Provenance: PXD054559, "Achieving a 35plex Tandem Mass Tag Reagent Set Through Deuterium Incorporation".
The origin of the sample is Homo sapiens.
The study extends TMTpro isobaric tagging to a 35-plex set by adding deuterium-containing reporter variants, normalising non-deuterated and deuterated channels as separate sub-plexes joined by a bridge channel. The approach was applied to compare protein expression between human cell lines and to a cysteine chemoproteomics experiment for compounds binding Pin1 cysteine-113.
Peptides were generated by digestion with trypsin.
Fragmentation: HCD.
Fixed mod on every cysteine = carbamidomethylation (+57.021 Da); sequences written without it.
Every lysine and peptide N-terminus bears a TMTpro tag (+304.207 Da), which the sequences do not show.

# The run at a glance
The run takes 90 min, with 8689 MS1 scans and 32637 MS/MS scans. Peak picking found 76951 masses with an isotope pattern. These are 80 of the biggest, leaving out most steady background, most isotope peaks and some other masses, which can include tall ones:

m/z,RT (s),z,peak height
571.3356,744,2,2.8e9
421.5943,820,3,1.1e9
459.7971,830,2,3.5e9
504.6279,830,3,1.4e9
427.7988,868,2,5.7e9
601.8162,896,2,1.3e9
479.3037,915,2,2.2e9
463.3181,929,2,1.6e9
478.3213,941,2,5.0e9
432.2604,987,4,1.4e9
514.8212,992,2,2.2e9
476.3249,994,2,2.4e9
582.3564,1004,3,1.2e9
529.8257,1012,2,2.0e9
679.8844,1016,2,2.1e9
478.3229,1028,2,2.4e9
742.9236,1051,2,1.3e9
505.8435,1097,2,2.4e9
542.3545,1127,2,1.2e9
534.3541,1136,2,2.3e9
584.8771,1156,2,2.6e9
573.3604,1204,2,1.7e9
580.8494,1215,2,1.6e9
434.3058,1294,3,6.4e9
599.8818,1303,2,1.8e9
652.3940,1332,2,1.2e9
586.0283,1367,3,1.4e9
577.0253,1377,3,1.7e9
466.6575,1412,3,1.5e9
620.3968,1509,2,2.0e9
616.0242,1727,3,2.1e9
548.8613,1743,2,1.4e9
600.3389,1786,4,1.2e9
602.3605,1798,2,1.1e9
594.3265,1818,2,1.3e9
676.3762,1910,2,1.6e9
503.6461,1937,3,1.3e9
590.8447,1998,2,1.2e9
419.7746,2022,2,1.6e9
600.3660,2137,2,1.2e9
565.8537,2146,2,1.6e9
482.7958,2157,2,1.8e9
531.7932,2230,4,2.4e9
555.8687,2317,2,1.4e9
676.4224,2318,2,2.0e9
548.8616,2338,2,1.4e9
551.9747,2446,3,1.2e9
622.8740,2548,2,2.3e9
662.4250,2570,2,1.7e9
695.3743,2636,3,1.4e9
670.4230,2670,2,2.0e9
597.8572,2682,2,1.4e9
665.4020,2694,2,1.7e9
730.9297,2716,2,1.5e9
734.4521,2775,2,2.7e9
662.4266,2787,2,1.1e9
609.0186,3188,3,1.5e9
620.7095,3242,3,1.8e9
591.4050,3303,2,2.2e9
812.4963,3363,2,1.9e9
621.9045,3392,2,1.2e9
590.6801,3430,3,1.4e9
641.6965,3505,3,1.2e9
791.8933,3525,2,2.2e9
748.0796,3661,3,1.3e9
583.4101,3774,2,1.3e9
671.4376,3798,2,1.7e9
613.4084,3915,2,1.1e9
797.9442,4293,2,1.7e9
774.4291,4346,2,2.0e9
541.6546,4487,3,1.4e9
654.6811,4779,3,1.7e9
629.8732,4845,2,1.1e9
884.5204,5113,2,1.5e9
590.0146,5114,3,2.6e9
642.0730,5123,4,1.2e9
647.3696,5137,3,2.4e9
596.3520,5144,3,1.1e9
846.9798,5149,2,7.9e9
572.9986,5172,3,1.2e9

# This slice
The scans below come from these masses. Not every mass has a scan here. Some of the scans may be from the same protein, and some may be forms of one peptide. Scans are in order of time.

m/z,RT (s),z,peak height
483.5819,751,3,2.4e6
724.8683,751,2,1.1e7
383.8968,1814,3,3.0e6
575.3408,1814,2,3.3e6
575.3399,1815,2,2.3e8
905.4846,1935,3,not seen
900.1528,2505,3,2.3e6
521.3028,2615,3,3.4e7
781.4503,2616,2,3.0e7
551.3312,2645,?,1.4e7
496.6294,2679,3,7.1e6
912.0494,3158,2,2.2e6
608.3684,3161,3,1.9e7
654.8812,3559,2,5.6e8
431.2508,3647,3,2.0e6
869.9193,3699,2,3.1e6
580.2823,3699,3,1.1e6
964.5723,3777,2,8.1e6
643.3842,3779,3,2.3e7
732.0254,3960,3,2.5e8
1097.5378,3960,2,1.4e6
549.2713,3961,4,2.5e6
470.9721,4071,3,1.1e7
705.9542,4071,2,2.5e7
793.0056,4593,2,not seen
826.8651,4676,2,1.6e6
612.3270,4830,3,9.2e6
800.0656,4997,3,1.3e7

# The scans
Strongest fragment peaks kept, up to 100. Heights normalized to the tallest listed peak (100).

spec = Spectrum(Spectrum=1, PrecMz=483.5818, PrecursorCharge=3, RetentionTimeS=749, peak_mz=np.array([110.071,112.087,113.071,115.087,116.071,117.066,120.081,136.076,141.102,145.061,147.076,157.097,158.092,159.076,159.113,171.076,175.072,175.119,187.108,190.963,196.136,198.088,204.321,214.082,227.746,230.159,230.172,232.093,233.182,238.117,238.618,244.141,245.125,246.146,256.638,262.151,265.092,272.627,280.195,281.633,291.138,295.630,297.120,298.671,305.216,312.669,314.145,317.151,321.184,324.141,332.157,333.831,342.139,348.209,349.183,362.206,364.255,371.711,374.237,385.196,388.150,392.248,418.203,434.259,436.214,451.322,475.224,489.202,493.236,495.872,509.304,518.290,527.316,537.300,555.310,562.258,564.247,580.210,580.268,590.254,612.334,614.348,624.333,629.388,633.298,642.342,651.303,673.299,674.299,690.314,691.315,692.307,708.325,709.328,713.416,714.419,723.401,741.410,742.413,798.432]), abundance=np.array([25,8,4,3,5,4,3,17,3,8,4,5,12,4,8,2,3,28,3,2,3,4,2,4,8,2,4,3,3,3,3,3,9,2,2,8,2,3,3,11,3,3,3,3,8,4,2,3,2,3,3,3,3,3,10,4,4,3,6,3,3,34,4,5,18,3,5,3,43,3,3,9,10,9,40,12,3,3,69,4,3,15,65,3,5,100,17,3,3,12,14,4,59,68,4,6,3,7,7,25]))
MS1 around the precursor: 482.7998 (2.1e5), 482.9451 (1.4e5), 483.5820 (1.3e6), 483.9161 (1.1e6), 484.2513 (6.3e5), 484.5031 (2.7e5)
Best match: SYSVGASGSSSR, 0.99
Protein: Cleavage and polyadenylation specificity factor subunit 7 (CPSF7, Q8N684)
What each peak is:
642.342 b3
580.268 y6
624.333 b3-H2O
708.325 y8
493.236 y5
555.310 b2
392.248 b1
175.119 y1
798.432 b5
436.214 y4
651.303 y7
136.076 Y immonium
614.348 a3
562.258 y6-H2O
158.092 y1-NH3
690.314 y8-H2O
281.633 y6-H2O++
527.316 a2
349.183 y3
537.300 b2-H2O
245.125 y2-NH3
145.061 internal SG
112.087 R-NH3 immonium
262.151 y2
305.216 cleaved tag
159.113 internal SV-CO
741.410 b4
157.097 internal VG
633.298 y7-H2O
475.224 y5-H2O
364.255 a1
117.066 internal SG-CO
159.076 internal AS
418.203 y4-H2O
214.082 internal SGS-H2O
713.416 a4
147.076 internal SS-CO
332.157 y3-NH3
187.108 internal SV
723.401 b4-H2O
317.151 y7-H2O++
175.072 internal SS
232.093 internal SGS
238.117 y5-H2O++
244.141 y2-H2O

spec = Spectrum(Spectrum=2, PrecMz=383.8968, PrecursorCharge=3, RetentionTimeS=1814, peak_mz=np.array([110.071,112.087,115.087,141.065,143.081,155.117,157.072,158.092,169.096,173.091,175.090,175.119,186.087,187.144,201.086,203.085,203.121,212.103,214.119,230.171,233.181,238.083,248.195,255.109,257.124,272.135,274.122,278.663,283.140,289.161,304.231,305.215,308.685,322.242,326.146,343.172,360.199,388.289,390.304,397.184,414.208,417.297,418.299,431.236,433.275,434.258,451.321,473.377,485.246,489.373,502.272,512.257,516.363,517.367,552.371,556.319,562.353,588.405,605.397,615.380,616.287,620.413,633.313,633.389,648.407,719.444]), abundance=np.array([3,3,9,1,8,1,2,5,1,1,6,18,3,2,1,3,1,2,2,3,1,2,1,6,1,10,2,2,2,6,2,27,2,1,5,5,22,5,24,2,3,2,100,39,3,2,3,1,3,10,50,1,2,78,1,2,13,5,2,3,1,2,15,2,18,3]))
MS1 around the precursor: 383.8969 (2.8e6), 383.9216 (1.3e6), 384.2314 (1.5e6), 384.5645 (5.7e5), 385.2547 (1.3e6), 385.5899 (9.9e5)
Best match: LVMAAANR, 0.99
Protein: Trifunctional enzyme subunit beta, mitochondrial (HADHB, P55084)
What each peak is:
418.299 b1
517.367 b2
502.272 y5
431.236 y4
305.215 cleaved tag
390.304 a1
360.199 y3
175.119 y1
648.407 b3
633.313 y6
489.373 a2
272.135 y2-NH3
115.087 internal AA-CO
143.081 internal AA
289.161 y2
175.090 internal MA-CO
343.172 y3-NH3
158.092 y1-NH3
414.208 y4-NH3
719.444 b4
485.246 y5-NH3
203.085 internal MA
186.087 internal AN
112.087 R-NH3 immonium
274.122 internal MAA
214.119 internal AAA
620.413 a3
616.287 y6-NH3
257.124 internal AAN

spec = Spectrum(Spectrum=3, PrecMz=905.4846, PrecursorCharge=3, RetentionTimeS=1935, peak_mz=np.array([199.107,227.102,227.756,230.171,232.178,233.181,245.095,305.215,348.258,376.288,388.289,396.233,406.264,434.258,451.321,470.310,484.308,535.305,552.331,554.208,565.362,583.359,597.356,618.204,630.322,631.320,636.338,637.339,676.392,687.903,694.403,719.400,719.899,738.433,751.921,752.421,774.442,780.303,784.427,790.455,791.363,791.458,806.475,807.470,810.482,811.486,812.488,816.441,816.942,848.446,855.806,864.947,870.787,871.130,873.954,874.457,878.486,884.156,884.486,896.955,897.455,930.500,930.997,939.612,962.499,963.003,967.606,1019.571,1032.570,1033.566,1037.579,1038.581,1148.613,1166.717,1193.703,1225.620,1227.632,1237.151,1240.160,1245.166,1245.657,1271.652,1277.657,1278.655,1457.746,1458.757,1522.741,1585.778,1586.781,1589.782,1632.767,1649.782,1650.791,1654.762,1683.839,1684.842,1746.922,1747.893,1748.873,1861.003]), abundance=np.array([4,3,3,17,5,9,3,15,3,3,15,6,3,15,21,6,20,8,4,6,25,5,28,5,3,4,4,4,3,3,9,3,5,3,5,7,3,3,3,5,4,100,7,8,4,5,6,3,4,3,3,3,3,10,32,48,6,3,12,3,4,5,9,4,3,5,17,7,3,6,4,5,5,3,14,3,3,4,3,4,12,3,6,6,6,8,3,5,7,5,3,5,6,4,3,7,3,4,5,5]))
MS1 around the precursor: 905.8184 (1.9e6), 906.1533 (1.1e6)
Best match: ETKPEPM[Oxidation]EEDLPENK, 0.99
Protein: Stress-induced-phosphoprotein 1 (STIP1, P31948)
What each peak is:
791.458 y4
597.356 b5++
565.362 y2
451.321 y1
484.308 b3++
967.606 b3
305.215 cleaved tag
434.258 b1
1193.703 b5
694.403 y3
1458.757 y10-CH4SO isotope
535.305 b2
1019.571 y6
1586.781 y11-CH4SO
396.233 y4++
1278.655 y8 isotope
1457.746 y10-CH4SO
1650.791 y11
1277.657 y8
618.204 internal PM[Oxidation]EED
963.003 b11++ isotope
1148.613 y7
719.899 b7++ isotope
199.107 internal PE-CO
939.612 a3
897.455 b10-H2O++ isotope
962.499 b11++
245.095 internal PM[Oxidation]
676.392 y3-H2O
719.400 b7++
406.264 a1
227.102 internal PE
896.955 b10-H2O++
1683.839 y12-CH4SO
848.446 b9++
630.322 y8-H2O++
884.156 precursor-CH4SO+++
1632.767 y11-H2O

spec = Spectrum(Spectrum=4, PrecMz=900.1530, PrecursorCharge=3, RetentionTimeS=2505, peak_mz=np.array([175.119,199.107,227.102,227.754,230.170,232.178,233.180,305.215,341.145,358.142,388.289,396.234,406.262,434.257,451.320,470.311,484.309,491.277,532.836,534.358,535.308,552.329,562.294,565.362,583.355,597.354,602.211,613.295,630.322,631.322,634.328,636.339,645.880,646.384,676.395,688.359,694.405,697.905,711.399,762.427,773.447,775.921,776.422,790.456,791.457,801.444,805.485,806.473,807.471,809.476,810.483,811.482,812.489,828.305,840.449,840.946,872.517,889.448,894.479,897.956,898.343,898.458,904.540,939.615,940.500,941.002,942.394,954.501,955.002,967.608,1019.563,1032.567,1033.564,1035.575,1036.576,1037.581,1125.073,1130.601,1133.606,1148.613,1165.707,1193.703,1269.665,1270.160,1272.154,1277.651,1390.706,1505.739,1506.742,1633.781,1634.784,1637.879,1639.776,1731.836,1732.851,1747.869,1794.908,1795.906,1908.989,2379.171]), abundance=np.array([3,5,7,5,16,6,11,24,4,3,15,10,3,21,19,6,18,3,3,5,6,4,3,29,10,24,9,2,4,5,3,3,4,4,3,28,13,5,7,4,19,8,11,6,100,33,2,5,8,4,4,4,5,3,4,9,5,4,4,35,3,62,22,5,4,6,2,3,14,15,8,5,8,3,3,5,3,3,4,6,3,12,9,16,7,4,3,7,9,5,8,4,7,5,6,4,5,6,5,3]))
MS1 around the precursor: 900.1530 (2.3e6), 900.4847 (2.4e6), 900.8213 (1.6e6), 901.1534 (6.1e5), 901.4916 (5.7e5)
Relative to scan 3, this peptide measures about 15.99 Da lighter. Recurring here: that scan's y1, y2, y3, y4, y4++, y6, y7 and y8. Moved by the same mass, divided by the ion's charge: scan 3's b7++ to 711.399, b9++ to 840.449, b11++ to 954.501, y11 to 1634.784.
Best match: ETKPEPMEEDLPENK, 0.99
Protein: Stress-induced-phosphoprotein 1 (STIP1, P31948)
What each peak is:
791.457 y4
898.458 b10++ isotope
897.956 b10++
565.362 y2
597.354 b5++
305.215 cleaved tag
904.540 y5
434.257 b1
451.320 y1
773.447 y4-H2O
484.309 b3++
967.608 b3
694.405 y3
1193.703 b5
776.422 b8++ isotope
396.234 y4++
1506.742 y10 isotope
602.211 internal PMEED
1019.563 y6
1634.784 y11
775.921 b8++
227.102 internal PE
711.399 b7++
1505.739 y10
1148.613 y7
535.308 b2
1795.906 b10 isotope
1732.851 y12 isotope
1731.836 y12
199.107 internal PE-CO
939.615 a3
1794.908 b10
534.358 internal TK
894.479 precursor-NH3+++
630.322 y8-H2O++
1277.651 y8
646.384 b6++ isotope
645.880 b6++
341.145 internal PEN
889.448 b10-NH3++
840.449 b9++
406.262 a1
358.142 internal EPM
954.501 b11++
532.836 b4++
1165.707 a5
676.395 y3-H2O
1130.601 y7-H2O

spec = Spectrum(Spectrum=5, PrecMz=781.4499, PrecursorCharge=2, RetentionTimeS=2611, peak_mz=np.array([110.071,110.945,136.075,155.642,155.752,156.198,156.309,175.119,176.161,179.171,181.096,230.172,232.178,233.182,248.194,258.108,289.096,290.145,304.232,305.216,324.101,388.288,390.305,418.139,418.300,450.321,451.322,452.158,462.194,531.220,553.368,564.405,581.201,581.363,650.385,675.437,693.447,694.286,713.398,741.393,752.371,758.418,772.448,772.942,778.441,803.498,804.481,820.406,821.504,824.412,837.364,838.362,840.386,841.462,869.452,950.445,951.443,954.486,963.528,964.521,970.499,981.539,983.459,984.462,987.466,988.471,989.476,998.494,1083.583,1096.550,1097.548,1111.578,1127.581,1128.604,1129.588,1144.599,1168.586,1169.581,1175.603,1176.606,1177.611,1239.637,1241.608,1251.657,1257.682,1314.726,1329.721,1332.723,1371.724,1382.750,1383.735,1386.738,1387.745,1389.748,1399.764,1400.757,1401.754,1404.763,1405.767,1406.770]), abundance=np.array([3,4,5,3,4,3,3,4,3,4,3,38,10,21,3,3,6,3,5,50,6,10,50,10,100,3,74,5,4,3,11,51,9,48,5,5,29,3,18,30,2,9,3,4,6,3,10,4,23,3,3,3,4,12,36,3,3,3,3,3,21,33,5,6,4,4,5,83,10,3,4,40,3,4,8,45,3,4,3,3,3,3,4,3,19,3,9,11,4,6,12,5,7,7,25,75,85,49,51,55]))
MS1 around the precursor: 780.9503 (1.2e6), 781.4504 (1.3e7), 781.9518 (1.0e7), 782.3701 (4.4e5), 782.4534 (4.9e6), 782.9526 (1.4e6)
Best match: LYCQELK, 0.99
Protein: Guanine nucleotide-binding protein-like 3 (GNL3, Q9BVP2)
What each peak is:
418.300 b1
998.494 b5
451.322 y1
564.405 y2
305.216 cleaved tag
390.305 a1
581.363 b2
1144.599 y6
1111.578 b6
869.452 b4
981.539 y5
741.393 b3
693.447 y3
821.504 y4
970.499 a5
713.398 a3
841.462 a4
553.368 a2
804.481 y4-NH3
418.139 internal CQE
1083.583 a6
581.201 internal YCQE
289.096 internal CQ
324.101 internal YC
675.437 y3-H2O
136.075 Y immonium
452.158 internal YCQ
772.942 precursor-NH3++
803.498 y4-H2O
531.220 internal CQEL
772.448 precursor-H2O++
258.108 internal QE
963.528 y5-H2O
1127.581 y6-NH3

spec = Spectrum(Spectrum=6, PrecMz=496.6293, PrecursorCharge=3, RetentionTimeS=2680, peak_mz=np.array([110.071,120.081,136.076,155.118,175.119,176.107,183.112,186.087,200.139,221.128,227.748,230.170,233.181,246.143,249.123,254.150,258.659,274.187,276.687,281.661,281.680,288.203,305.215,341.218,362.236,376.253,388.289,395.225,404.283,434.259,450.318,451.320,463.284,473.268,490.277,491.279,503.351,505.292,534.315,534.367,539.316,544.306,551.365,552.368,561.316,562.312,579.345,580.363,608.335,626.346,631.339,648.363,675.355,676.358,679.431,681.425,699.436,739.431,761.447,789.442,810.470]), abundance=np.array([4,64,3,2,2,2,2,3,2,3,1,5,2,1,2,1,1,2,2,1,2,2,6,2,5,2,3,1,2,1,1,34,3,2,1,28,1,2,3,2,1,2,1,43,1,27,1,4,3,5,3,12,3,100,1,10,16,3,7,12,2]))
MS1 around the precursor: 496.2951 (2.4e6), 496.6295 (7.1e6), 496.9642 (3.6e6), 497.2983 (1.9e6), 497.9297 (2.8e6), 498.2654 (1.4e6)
Best match: GEANIFTK, 0.99
Protein: Serine/threonine-protein kinase RIO2 (RIOK2, Q9BVS4)
What each peak is:
676.358 b4
120.081 F immonium
552.368 y2
451.320 y1
491.279 b2
562.312 b3
699.436 y3
648.363 a4
789.442 b5
681.425 y3-H2O
761.447 a5
305.215 cleaved tag
362.236 b1
221.128 internal FT-CO
463.284 a2
186.087 internal AN
534.315 a3
341.218 y3-H2O++
544.306 b3-H2O
249.123 internal FT
473.268 b2-H2O
276.687 y2++

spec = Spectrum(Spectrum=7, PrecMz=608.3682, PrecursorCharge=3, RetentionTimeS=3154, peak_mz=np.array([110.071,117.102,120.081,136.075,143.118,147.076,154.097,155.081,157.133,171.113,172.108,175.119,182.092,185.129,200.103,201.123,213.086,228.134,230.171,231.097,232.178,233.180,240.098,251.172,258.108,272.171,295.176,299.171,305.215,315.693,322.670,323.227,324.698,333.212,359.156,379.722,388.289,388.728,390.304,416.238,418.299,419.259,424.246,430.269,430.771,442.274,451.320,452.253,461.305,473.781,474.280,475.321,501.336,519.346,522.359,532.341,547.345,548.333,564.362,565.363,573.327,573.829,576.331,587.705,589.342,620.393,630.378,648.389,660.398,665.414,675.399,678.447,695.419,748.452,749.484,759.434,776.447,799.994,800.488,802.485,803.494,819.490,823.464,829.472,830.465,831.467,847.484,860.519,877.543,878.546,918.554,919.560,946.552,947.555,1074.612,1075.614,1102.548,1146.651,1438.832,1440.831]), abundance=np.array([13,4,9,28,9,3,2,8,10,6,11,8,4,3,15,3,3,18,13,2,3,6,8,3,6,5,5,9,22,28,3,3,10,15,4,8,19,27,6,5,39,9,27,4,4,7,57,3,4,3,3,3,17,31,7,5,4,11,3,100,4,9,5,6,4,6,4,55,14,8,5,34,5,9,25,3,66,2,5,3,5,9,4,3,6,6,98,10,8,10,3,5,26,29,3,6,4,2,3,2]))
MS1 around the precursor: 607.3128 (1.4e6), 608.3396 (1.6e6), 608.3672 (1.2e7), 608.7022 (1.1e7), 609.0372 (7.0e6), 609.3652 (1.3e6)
Best match: LTEQAVQAINK, 0.99
Protein: Serine/threonine-protein phosphatase CPPED1 (CPPED1, Q9BRF8)
What each peak is:
565.363 y2
847.484 b5
776.447 b4
451.320 y1
648.389 b3
418.299 b1
678.447 y3
519.346 b2
947.555 b6 isotope
946.552 b6
749.484 y4
305.215 cleaved tag
228.134 internal VQ
501.336 b2-H2O
200.103 internal QA
548.333 y2-NH3
172.108 internal QA-CO
157.133 internal AI-CO
860.519 y5-NH3
143.118 internal AV-CO
748.452 a4
819.490 a5
299.171 internal QAV
877.543 y5
240.098 internal EQ-H2O
390.304 a1
258.108 internal EQ
831.467 b5-NH3 isotope
620.393 a3
830.465 b5-NH3
171.113 internal AV
630.378 b3-H2O
359.156 internal TEQ
1074.612 b7
829.472 b5-H2O
213.086 internal TE-H2O
185.129 internal AI
918.554 a6
231.097 internal TE

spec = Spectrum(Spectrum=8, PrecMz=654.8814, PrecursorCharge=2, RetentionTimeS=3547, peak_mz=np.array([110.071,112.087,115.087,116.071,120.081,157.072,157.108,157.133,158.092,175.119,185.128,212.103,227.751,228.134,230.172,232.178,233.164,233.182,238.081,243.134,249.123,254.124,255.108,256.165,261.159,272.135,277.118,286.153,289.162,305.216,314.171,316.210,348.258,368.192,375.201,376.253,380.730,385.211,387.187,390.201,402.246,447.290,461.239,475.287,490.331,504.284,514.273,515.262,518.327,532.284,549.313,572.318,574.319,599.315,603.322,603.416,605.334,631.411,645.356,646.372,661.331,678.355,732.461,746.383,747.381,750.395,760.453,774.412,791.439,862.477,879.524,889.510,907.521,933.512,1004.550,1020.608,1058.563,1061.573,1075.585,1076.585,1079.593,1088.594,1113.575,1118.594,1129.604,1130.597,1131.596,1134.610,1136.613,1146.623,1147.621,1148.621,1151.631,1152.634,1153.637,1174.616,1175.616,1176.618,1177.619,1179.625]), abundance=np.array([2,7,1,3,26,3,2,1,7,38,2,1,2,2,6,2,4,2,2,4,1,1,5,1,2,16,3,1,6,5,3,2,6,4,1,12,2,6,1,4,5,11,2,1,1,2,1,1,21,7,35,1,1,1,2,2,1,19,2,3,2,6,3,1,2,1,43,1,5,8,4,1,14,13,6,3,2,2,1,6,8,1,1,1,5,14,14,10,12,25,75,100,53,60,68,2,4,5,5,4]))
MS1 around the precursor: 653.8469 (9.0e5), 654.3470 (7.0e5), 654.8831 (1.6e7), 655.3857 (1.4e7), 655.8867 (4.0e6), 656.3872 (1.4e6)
Best match: AAALEFLNR, 0.99
Protein: Stress-induced-phosphoprotein 1 (STIP1, P31948)
What each peak is:
760.453 b5
175.119 y1
549.313 y4
120.081 F immonium
518.327 b3
631.411 b4
272.135 y2-NH3
907.521 b6
933.512 y8
376.253 b1
447.290 b2
862.477 y7
532.284 y4-NH3
112.087 R-NH3 immonium
158.092 y1-NH3
289.162 y2
678.355 y5
348.258 a1
385.211 internal AALE
402.246 y3
305.216 cleaved tag
791.439 y6
390.201 internal LEF
879.524 a6
732.461 a5
1020.608 b7
314.171 internal ALE
646.372 precursor-NH3++
603.416 a4
461.239 internal ALEF
661.331 y5-NH3
157.108 y1-H2O
490.331 a3
889.510 b6-H2O
375.201 internal FLN
774.412 y6-NH3
256.165 internal AAL

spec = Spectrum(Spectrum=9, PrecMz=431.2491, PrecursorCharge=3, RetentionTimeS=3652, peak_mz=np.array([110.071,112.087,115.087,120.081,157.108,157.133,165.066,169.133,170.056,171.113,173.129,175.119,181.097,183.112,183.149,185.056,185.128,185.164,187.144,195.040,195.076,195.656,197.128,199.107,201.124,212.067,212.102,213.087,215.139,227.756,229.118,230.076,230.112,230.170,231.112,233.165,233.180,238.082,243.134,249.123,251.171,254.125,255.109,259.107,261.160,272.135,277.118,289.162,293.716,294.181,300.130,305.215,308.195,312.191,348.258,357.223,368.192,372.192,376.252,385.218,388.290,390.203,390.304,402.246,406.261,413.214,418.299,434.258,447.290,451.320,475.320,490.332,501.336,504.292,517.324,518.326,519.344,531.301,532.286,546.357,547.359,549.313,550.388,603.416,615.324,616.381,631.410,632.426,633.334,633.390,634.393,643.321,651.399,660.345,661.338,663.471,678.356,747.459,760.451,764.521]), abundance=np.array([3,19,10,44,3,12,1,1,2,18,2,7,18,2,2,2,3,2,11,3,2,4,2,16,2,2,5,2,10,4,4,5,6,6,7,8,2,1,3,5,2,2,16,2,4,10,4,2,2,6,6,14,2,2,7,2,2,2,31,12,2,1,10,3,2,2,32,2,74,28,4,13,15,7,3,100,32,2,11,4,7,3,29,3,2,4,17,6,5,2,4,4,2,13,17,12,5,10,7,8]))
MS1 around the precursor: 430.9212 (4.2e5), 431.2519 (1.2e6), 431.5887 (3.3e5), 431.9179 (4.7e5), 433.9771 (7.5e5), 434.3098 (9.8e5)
Best match: unassigned

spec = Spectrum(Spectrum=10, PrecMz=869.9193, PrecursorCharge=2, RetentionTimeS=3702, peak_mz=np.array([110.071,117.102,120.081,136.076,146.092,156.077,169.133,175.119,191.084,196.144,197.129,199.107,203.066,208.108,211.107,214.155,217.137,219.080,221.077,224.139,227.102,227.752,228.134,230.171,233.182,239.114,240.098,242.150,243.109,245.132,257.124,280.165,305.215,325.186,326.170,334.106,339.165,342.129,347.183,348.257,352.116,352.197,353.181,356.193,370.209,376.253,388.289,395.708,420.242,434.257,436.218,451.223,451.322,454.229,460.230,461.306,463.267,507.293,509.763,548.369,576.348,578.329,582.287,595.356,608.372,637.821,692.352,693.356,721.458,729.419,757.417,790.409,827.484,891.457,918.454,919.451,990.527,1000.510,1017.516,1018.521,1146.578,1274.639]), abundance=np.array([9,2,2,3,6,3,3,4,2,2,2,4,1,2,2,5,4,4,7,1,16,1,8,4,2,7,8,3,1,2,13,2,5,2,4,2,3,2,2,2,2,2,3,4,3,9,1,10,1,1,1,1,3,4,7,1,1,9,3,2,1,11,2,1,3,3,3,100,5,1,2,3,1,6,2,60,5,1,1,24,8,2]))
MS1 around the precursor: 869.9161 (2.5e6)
Best match: AMADPEVQQIMSD, 0.99
Protein: Stress-induced-phosphoprotein 1 (STIP1, P31948)
What each peak is:
693.356 b4
919.451 b6
1018.521 b7
227.102 internal PE
257.124 internal QQ
578.329 b3
376.253 b1
507.293 b2
228.134 internal VQ
1146.578 b8
221.077 y2
891.457 a6
990.527 a7
214.155 internal QI-CO
305.215 cleaved tag
356.193 internal VQQ
217.137 internal IM-CO
199.107 internal PE-CO
454.229 internal PEVQ
326.170 internal PEV
219.080 internal MS
790.409 b5
242.150 internal QI
370.209 internal QQI
582.287 internal PEVQQ
191.084 internal MS-CO
245.132 internal IM
1274.639 b9
352.116 y3
348.257 a1
342.129 internal DPE
334.106 y3-H2O
1000.510 b7-H2O
203.066 y2-H2O

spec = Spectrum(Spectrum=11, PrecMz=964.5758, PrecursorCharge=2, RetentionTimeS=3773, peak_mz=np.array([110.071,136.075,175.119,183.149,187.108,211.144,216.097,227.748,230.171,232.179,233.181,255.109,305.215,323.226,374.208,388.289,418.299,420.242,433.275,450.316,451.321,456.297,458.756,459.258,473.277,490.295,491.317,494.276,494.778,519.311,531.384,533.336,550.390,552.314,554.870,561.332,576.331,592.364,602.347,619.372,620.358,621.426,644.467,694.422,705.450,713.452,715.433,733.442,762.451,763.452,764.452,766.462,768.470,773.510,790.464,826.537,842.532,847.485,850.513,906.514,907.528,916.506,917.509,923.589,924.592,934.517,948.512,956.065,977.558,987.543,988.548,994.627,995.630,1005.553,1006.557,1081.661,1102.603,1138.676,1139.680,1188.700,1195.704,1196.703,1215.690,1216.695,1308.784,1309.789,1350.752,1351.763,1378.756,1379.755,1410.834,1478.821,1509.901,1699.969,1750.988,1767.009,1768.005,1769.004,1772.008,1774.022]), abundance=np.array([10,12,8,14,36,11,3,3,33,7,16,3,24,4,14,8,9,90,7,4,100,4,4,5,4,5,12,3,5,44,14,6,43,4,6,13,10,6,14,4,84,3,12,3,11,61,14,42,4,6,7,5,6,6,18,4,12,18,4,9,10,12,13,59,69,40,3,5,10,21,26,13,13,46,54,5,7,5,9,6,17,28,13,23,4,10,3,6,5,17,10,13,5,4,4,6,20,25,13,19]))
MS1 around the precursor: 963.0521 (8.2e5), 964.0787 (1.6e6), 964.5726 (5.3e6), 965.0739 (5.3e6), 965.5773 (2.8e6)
Best match: DVTIGGSAPIYVK, 0.99
Protein: Partitioning defective 3 homolog (PARD3, Q8TEW0)
What each peak is:
451.321 y1
420.242 b1
620.358 b3
924.592 y5 isotope
713.452 y3
923.589 y5
1006.557 b8 isotope
1005.553 b8
519.311 b2
550.390 y2
733.442 b4
934.517 b7
988.548 b8-H2O isotope
305.215 cleaved tag
987.543 b8-H2O
847.485 b6
790.464 b5
1195.704 y9
602.347 b3-H2O
715.433 b4-H2O
374.208 internal PIY
183.149 internal PI-CO
995.630 y6 isotope
1215.690 b10
994.627 y6
561.332 y8-NH3++
917.509 b7-H2O isotope
491.317 a2
916.506 b7-H2O
136.075 Y immonium
705.450 a4
211.144 internal PI
977.558 a8
1102.603 b9
592.364 a3
1138.676 y8
1378.756 b11
1081.661 y7
956.065 precursor-NH3++
826.537 y4
473.277 internal PIYV
1308.784 y10
1350.752 a11
216.097 internal GSA

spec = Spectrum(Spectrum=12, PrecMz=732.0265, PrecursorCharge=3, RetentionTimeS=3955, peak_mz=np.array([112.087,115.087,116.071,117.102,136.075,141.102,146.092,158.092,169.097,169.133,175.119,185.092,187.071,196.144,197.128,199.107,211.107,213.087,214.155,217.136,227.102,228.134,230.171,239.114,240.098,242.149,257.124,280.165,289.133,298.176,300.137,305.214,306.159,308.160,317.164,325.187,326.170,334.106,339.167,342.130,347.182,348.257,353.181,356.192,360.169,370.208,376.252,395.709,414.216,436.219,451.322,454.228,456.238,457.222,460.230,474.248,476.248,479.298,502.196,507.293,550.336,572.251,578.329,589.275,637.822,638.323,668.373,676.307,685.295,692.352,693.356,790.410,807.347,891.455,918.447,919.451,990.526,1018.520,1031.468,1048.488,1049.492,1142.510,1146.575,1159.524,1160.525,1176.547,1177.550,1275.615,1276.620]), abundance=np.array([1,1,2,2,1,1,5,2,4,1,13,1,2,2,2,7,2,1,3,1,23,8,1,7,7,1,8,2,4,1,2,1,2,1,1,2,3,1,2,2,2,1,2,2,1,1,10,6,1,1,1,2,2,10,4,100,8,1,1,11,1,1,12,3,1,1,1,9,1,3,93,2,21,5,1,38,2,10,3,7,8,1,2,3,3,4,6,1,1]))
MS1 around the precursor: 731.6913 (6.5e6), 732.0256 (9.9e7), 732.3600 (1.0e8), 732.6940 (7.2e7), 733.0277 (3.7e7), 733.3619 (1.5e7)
Compared with scan 10, this peptide measures about 455.23 Da heavier. Recurring here: scan 10's b1, b2, b3, b4, b5, b6, b7 and b8. Shifted by that mass: scan 10's y2 to 676.307 (y6 here), y3 to 807.347 (y7 here).
Best match: AMADPEVQQIMSDPAMR, 0.99
Protein: Stress-induced-phosphoprotein 1 (STIP1, P31948)
What each peak is:
474.248 y4
693.356 b4
919.451 b6
227.102 internal PE
807.347 y7
175.119 y1
578.329 b3
507.293 b2
457.222 y4-NH3
376.252 b1
1018.520 b7
676.307 y6
228.134 internal VQ
257.124 internal QQ
1049.492 y9 isotope
199.107 internal PE-CO
1048.488 y9
1177.550 y10 isotope
891.455 a6
289.133 y2-NH3
1176.547 y10
169.097 internal PA
214.155 internal QI-CO
1031.468 y9-NH3
1160.525 y10-NH3 isotope
326.170 internal PEV
589.275 y5
1159.524 y10-NH3
990.526 a7
1146.575 b8
342.130 internal DPE
356.192 internal VQQ
300.137 internal PAM
158.092 y1-NH3
790.410 b5
306.159 y2
454.228 internal PEVQ
456.238 y4-H2O
187.071 internal AD
141.102 internal PA-CO
213.087 internal DP
1276.620 y11 isotope
348.257 a1
185.092 internal DP-CO
308.160 internal PEV-H2O
360.169 y3-NH3
242.149 internal QI
550.336 a3
479.298 a2
370.208 internal QQI
305.214 cleaved tag
572.251 y5-NH3
112.087 R-NH3 immonium
334.106 internal MSD
1275.615 y11

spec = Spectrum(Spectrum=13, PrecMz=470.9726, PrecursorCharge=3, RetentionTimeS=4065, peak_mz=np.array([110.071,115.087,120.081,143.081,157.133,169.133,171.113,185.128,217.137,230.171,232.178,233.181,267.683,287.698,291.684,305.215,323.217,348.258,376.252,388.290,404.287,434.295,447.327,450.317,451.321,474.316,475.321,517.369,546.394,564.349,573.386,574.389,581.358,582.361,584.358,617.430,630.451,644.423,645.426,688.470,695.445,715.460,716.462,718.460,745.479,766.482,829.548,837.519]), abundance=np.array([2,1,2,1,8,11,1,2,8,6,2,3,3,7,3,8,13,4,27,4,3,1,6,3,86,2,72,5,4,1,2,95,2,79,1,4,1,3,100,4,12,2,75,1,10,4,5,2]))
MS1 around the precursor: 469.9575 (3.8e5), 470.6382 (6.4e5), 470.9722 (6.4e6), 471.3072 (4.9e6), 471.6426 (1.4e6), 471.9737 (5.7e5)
Best match: AVVAALMK, 0.99
Protein: Signal recognition particle receptor subunit alpha (SRPRA, P08240)
What each peak is:
645.426 b4
574.389 b3
451.321 y1
582.361 y2
716.462 b5
475.321 b2
376.252 b1
695.445 y3
305.215 cleaved tag
157.133 internal AL-CO
447.327 a2
829.548 b6
546.394 a3
688.470 a5
766.482 y4
348.258 a1
617.430 a4
291.684 y2++
185.128 internal AL
837.519 y5
171.113 internal VA
143.081 internal AA
115.087 internal AA-CO
434.295 y1-NH3
564.349 y2-H2O

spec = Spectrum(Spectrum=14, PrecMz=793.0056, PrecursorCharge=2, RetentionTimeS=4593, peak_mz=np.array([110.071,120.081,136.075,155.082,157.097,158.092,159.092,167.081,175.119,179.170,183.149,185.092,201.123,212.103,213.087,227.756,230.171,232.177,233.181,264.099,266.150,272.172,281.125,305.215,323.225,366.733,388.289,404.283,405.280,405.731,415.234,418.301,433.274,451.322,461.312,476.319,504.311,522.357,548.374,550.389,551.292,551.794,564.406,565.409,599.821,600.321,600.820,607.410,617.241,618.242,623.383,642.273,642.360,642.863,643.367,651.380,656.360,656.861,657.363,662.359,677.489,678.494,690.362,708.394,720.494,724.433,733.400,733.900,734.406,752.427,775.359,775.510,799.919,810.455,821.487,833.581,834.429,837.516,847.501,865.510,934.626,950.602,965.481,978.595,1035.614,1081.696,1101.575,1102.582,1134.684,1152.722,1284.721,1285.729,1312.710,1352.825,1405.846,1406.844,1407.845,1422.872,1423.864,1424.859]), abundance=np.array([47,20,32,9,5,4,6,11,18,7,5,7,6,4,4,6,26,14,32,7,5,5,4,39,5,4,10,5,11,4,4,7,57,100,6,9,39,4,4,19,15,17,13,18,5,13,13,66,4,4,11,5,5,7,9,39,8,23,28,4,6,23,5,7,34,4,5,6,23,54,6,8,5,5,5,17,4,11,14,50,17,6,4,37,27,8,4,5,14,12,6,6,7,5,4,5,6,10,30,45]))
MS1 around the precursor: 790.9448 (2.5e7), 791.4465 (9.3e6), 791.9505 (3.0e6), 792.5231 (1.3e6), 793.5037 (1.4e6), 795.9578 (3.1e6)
Best match: QAFTLLGVK, 0.99
Protein: Unconventional myosin-Vb (MYO5B, Q9ULV0)
What each peak is:
451.322 y1
607.410 y3
433.274 b1
752.427 b4
865.510 b5
305.215 cleaved tag
651.380 b3
504.311 b2
978.595 b6
720.494 y4
1035.614 b7
120.081 F immonium
550.389 y2
934.626 y6
833.581 y5
1134.684 b8
847.501 b5-H2O
1152.722 y8
405.280 a1
623.383 a3
837.516 a5
476.319 a2
1081.696 y7
950.602 a6
157.097 internal GV
724.433 a4

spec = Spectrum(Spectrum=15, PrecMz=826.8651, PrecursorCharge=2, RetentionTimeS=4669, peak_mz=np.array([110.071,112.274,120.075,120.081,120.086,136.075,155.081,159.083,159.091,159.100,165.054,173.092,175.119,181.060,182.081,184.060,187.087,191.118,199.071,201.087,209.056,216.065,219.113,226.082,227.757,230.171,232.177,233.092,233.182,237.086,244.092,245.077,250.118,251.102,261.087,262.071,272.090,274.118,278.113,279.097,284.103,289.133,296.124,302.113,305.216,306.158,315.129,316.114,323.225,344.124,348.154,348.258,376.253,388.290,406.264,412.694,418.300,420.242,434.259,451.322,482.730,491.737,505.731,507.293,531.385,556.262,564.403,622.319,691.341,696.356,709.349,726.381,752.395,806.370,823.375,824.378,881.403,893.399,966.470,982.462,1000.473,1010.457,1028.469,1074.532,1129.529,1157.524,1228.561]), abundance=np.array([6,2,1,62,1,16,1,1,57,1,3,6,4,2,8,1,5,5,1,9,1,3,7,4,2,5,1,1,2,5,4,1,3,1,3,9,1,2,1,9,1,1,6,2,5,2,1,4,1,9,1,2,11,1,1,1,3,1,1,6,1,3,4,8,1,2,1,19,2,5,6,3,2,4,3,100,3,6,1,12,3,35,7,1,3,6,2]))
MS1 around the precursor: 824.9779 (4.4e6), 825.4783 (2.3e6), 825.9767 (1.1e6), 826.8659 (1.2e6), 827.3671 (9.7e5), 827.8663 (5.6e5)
Best match: AMDSDWFAENY, 0.99
Protein: Trifunctional enzyme subunit beta, mitochondrial (HADHB, P55084)
What each peak is:
824.378 b5
120.081 F immonium
159.091 W immonium
1010.457 b6
622.319 b3
136.075 Y immonium
982.462 a6
376.253 b1
201.087 internal AE
279.097 y2-NH3
182.081 y1
507.293 b2
219.113 internal FA
296.124 y2
709.349 b4
1157.524 b7
173.092 internal AE-CO
305.216 cleaved tag
191.118 internal FA-CO
806.370 b5-H2O
226.082 internal EN-H2O
244.092 internal EN
1129.529 a7
348.258 a1
1228.561 b8
302.113 internal DW
691.341 b4-H2O
274.118 internal DW-CO
348.154 internal FAE
315.129 internal AEN
278.113 y2-H2O

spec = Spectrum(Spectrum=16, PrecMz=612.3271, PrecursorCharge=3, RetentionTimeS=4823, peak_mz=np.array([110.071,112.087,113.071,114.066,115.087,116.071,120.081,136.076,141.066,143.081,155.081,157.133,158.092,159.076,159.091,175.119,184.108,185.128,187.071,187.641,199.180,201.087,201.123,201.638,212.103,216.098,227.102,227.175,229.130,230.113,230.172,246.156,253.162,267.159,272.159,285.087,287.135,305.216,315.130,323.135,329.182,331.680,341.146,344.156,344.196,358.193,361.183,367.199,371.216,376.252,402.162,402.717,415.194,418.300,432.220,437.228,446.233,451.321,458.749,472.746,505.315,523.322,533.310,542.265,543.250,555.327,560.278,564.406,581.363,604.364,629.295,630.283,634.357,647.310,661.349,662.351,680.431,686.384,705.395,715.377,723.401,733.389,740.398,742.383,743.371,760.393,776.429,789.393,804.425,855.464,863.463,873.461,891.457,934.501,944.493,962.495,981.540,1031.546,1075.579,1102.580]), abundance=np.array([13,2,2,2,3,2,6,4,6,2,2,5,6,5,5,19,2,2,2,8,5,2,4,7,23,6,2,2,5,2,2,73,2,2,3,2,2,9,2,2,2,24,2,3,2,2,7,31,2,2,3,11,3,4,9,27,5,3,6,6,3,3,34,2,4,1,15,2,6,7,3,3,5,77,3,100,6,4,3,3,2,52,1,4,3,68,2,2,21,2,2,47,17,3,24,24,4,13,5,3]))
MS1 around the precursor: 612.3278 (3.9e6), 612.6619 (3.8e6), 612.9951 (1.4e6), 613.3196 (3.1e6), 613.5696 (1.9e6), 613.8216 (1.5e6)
Best match: PMEAASAILSQADAR, 0.99
Protein: Guanine nucleotide-binding protein-like 3 (GNL3, Q9BVP2)
What each peak is:
662.351 b3
647.310 y6
246.156 y2
760.393 y7
733.389 b4
533.310 b2
962.495 b7
944.493 b7-H2O
212.103 internal AAS-H2O
804.425 b5
175.119 y1
891.457 b6
560.278 y5
1031.546 y10
432.220 y4
305.216 cleaved tag
361.183 y3
141.066 internal AS-H2O
216.098 internal SQ
158.092 y1-NH3
634.357 a3
229.130 y2-NH3
157.133 internal AI-CO
159.076 internal AS
199.180 internal IL-CO
1075.579 b8
742.383 y7-H2O
543.250 y5-NH3
201.123 internal LS
344.156 y3-NH3
705.395 a4
415.194 y4-NH3
115.087 internal AA-CO
934.501 a7
715.377 b4-H2O
630.283 y6-NH3
1102.580 y11
402.162 internal SQAD
743.371 y7-NH3
505.315 a2
629.295 y6-H2O
272.159 internal SAI
227.175 internal IL
185.128 internal AI
112.087 R-NH3 immonium
863.463 a6
287.135 internal SQA
776.429 a5
230.113 internal AAS
187.071 internal AD
542.265 y5-H2O
855.464 y8-H2O
201.087 internal EA
315.130 internal QAD
143.081 internal AA
329.182 internal LSQ

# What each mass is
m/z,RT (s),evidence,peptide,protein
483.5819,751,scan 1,SYSVGASGSSSR,CPSF7
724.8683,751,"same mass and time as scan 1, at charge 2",SYSVGASGSSSR,CPSF7
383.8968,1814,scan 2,LVMAAANR,HADHB
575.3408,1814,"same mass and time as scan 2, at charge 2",LVMAAANR,HADHB
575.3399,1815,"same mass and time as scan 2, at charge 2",LVMAAANR,HADHB
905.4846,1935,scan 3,ETKPEPM[Oxidation]EEDLPENK,STIP1
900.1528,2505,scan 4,ETKPEPMEEDLPENK,STIP1
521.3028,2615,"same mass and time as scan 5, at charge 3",LYCQELK,GNL3
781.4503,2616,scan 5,LYCQELK,GNL3
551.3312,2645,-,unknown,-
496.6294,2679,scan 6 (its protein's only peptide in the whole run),GEANIFTK,RIOK2 (rests on one peptide)
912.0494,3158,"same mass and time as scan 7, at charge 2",LTEQAVQAINK,CPPED1
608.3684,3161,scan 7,LTEQAVQAINK,CPPED1
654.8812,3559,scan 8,AAALEFLNR,STIP1
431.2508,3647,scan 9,unknown,-
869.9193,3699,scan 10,AMADPEVQQIMSD,STIP1
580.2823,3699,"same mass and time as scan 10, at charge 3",AMADPEVQQIMSD,STIP1
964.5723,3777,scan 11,DVTIGGSAPIYVK,PARD3
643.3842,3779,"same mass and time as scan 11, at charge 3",DVTIGGSAPIYVK,PARD3
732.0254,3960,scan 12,AMADPEVQQIMSDPAMR,STIP1
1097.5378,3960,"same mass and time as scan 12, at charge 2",AMADPEVQQIMSDPAMR,STIP1
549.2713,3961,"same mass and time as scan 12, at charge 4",AMADPEVQQIMSDPAMR,STIP1
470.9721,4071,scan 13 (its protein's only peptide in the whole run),AVVAALMK,SRPRA (rests on one peptide)
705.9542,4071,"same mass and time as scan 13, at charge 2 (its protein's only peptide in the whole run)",AVVAALMK,SRPRA (rests on one peptide)
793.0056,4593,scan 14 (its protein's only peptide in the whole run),QAFTLLGVK,MYO5B (rests on one peptide)
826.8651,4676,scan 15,AMDSDWFAENY,HADHB
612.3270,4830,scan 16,PMEAASAILSQADAR,GNL3
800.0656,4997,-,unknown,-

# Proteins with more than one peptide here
- Scans 2 and 15: 2 peptides of Trifunctional enzyme subunit beta, mitochondrial (HADHB, P55084). These scans cover residues 392-402 and 437-444 of its 474 residues.
- Scans 3, 4, 8, 10 and 12: 4 peptides of Stress-induced-phosphoprotein 1 (STIP1, P31948). These scans cover residues 79-87, 208-222 and 489-505 of its 543 residues.
- Scans 5 and 16: 2 peptides of Guanine nucleotide-binding protein-like 3 (GNL3, Q9BVP2). These scans cover residues 129-135 and 333-347 of its 549 residues.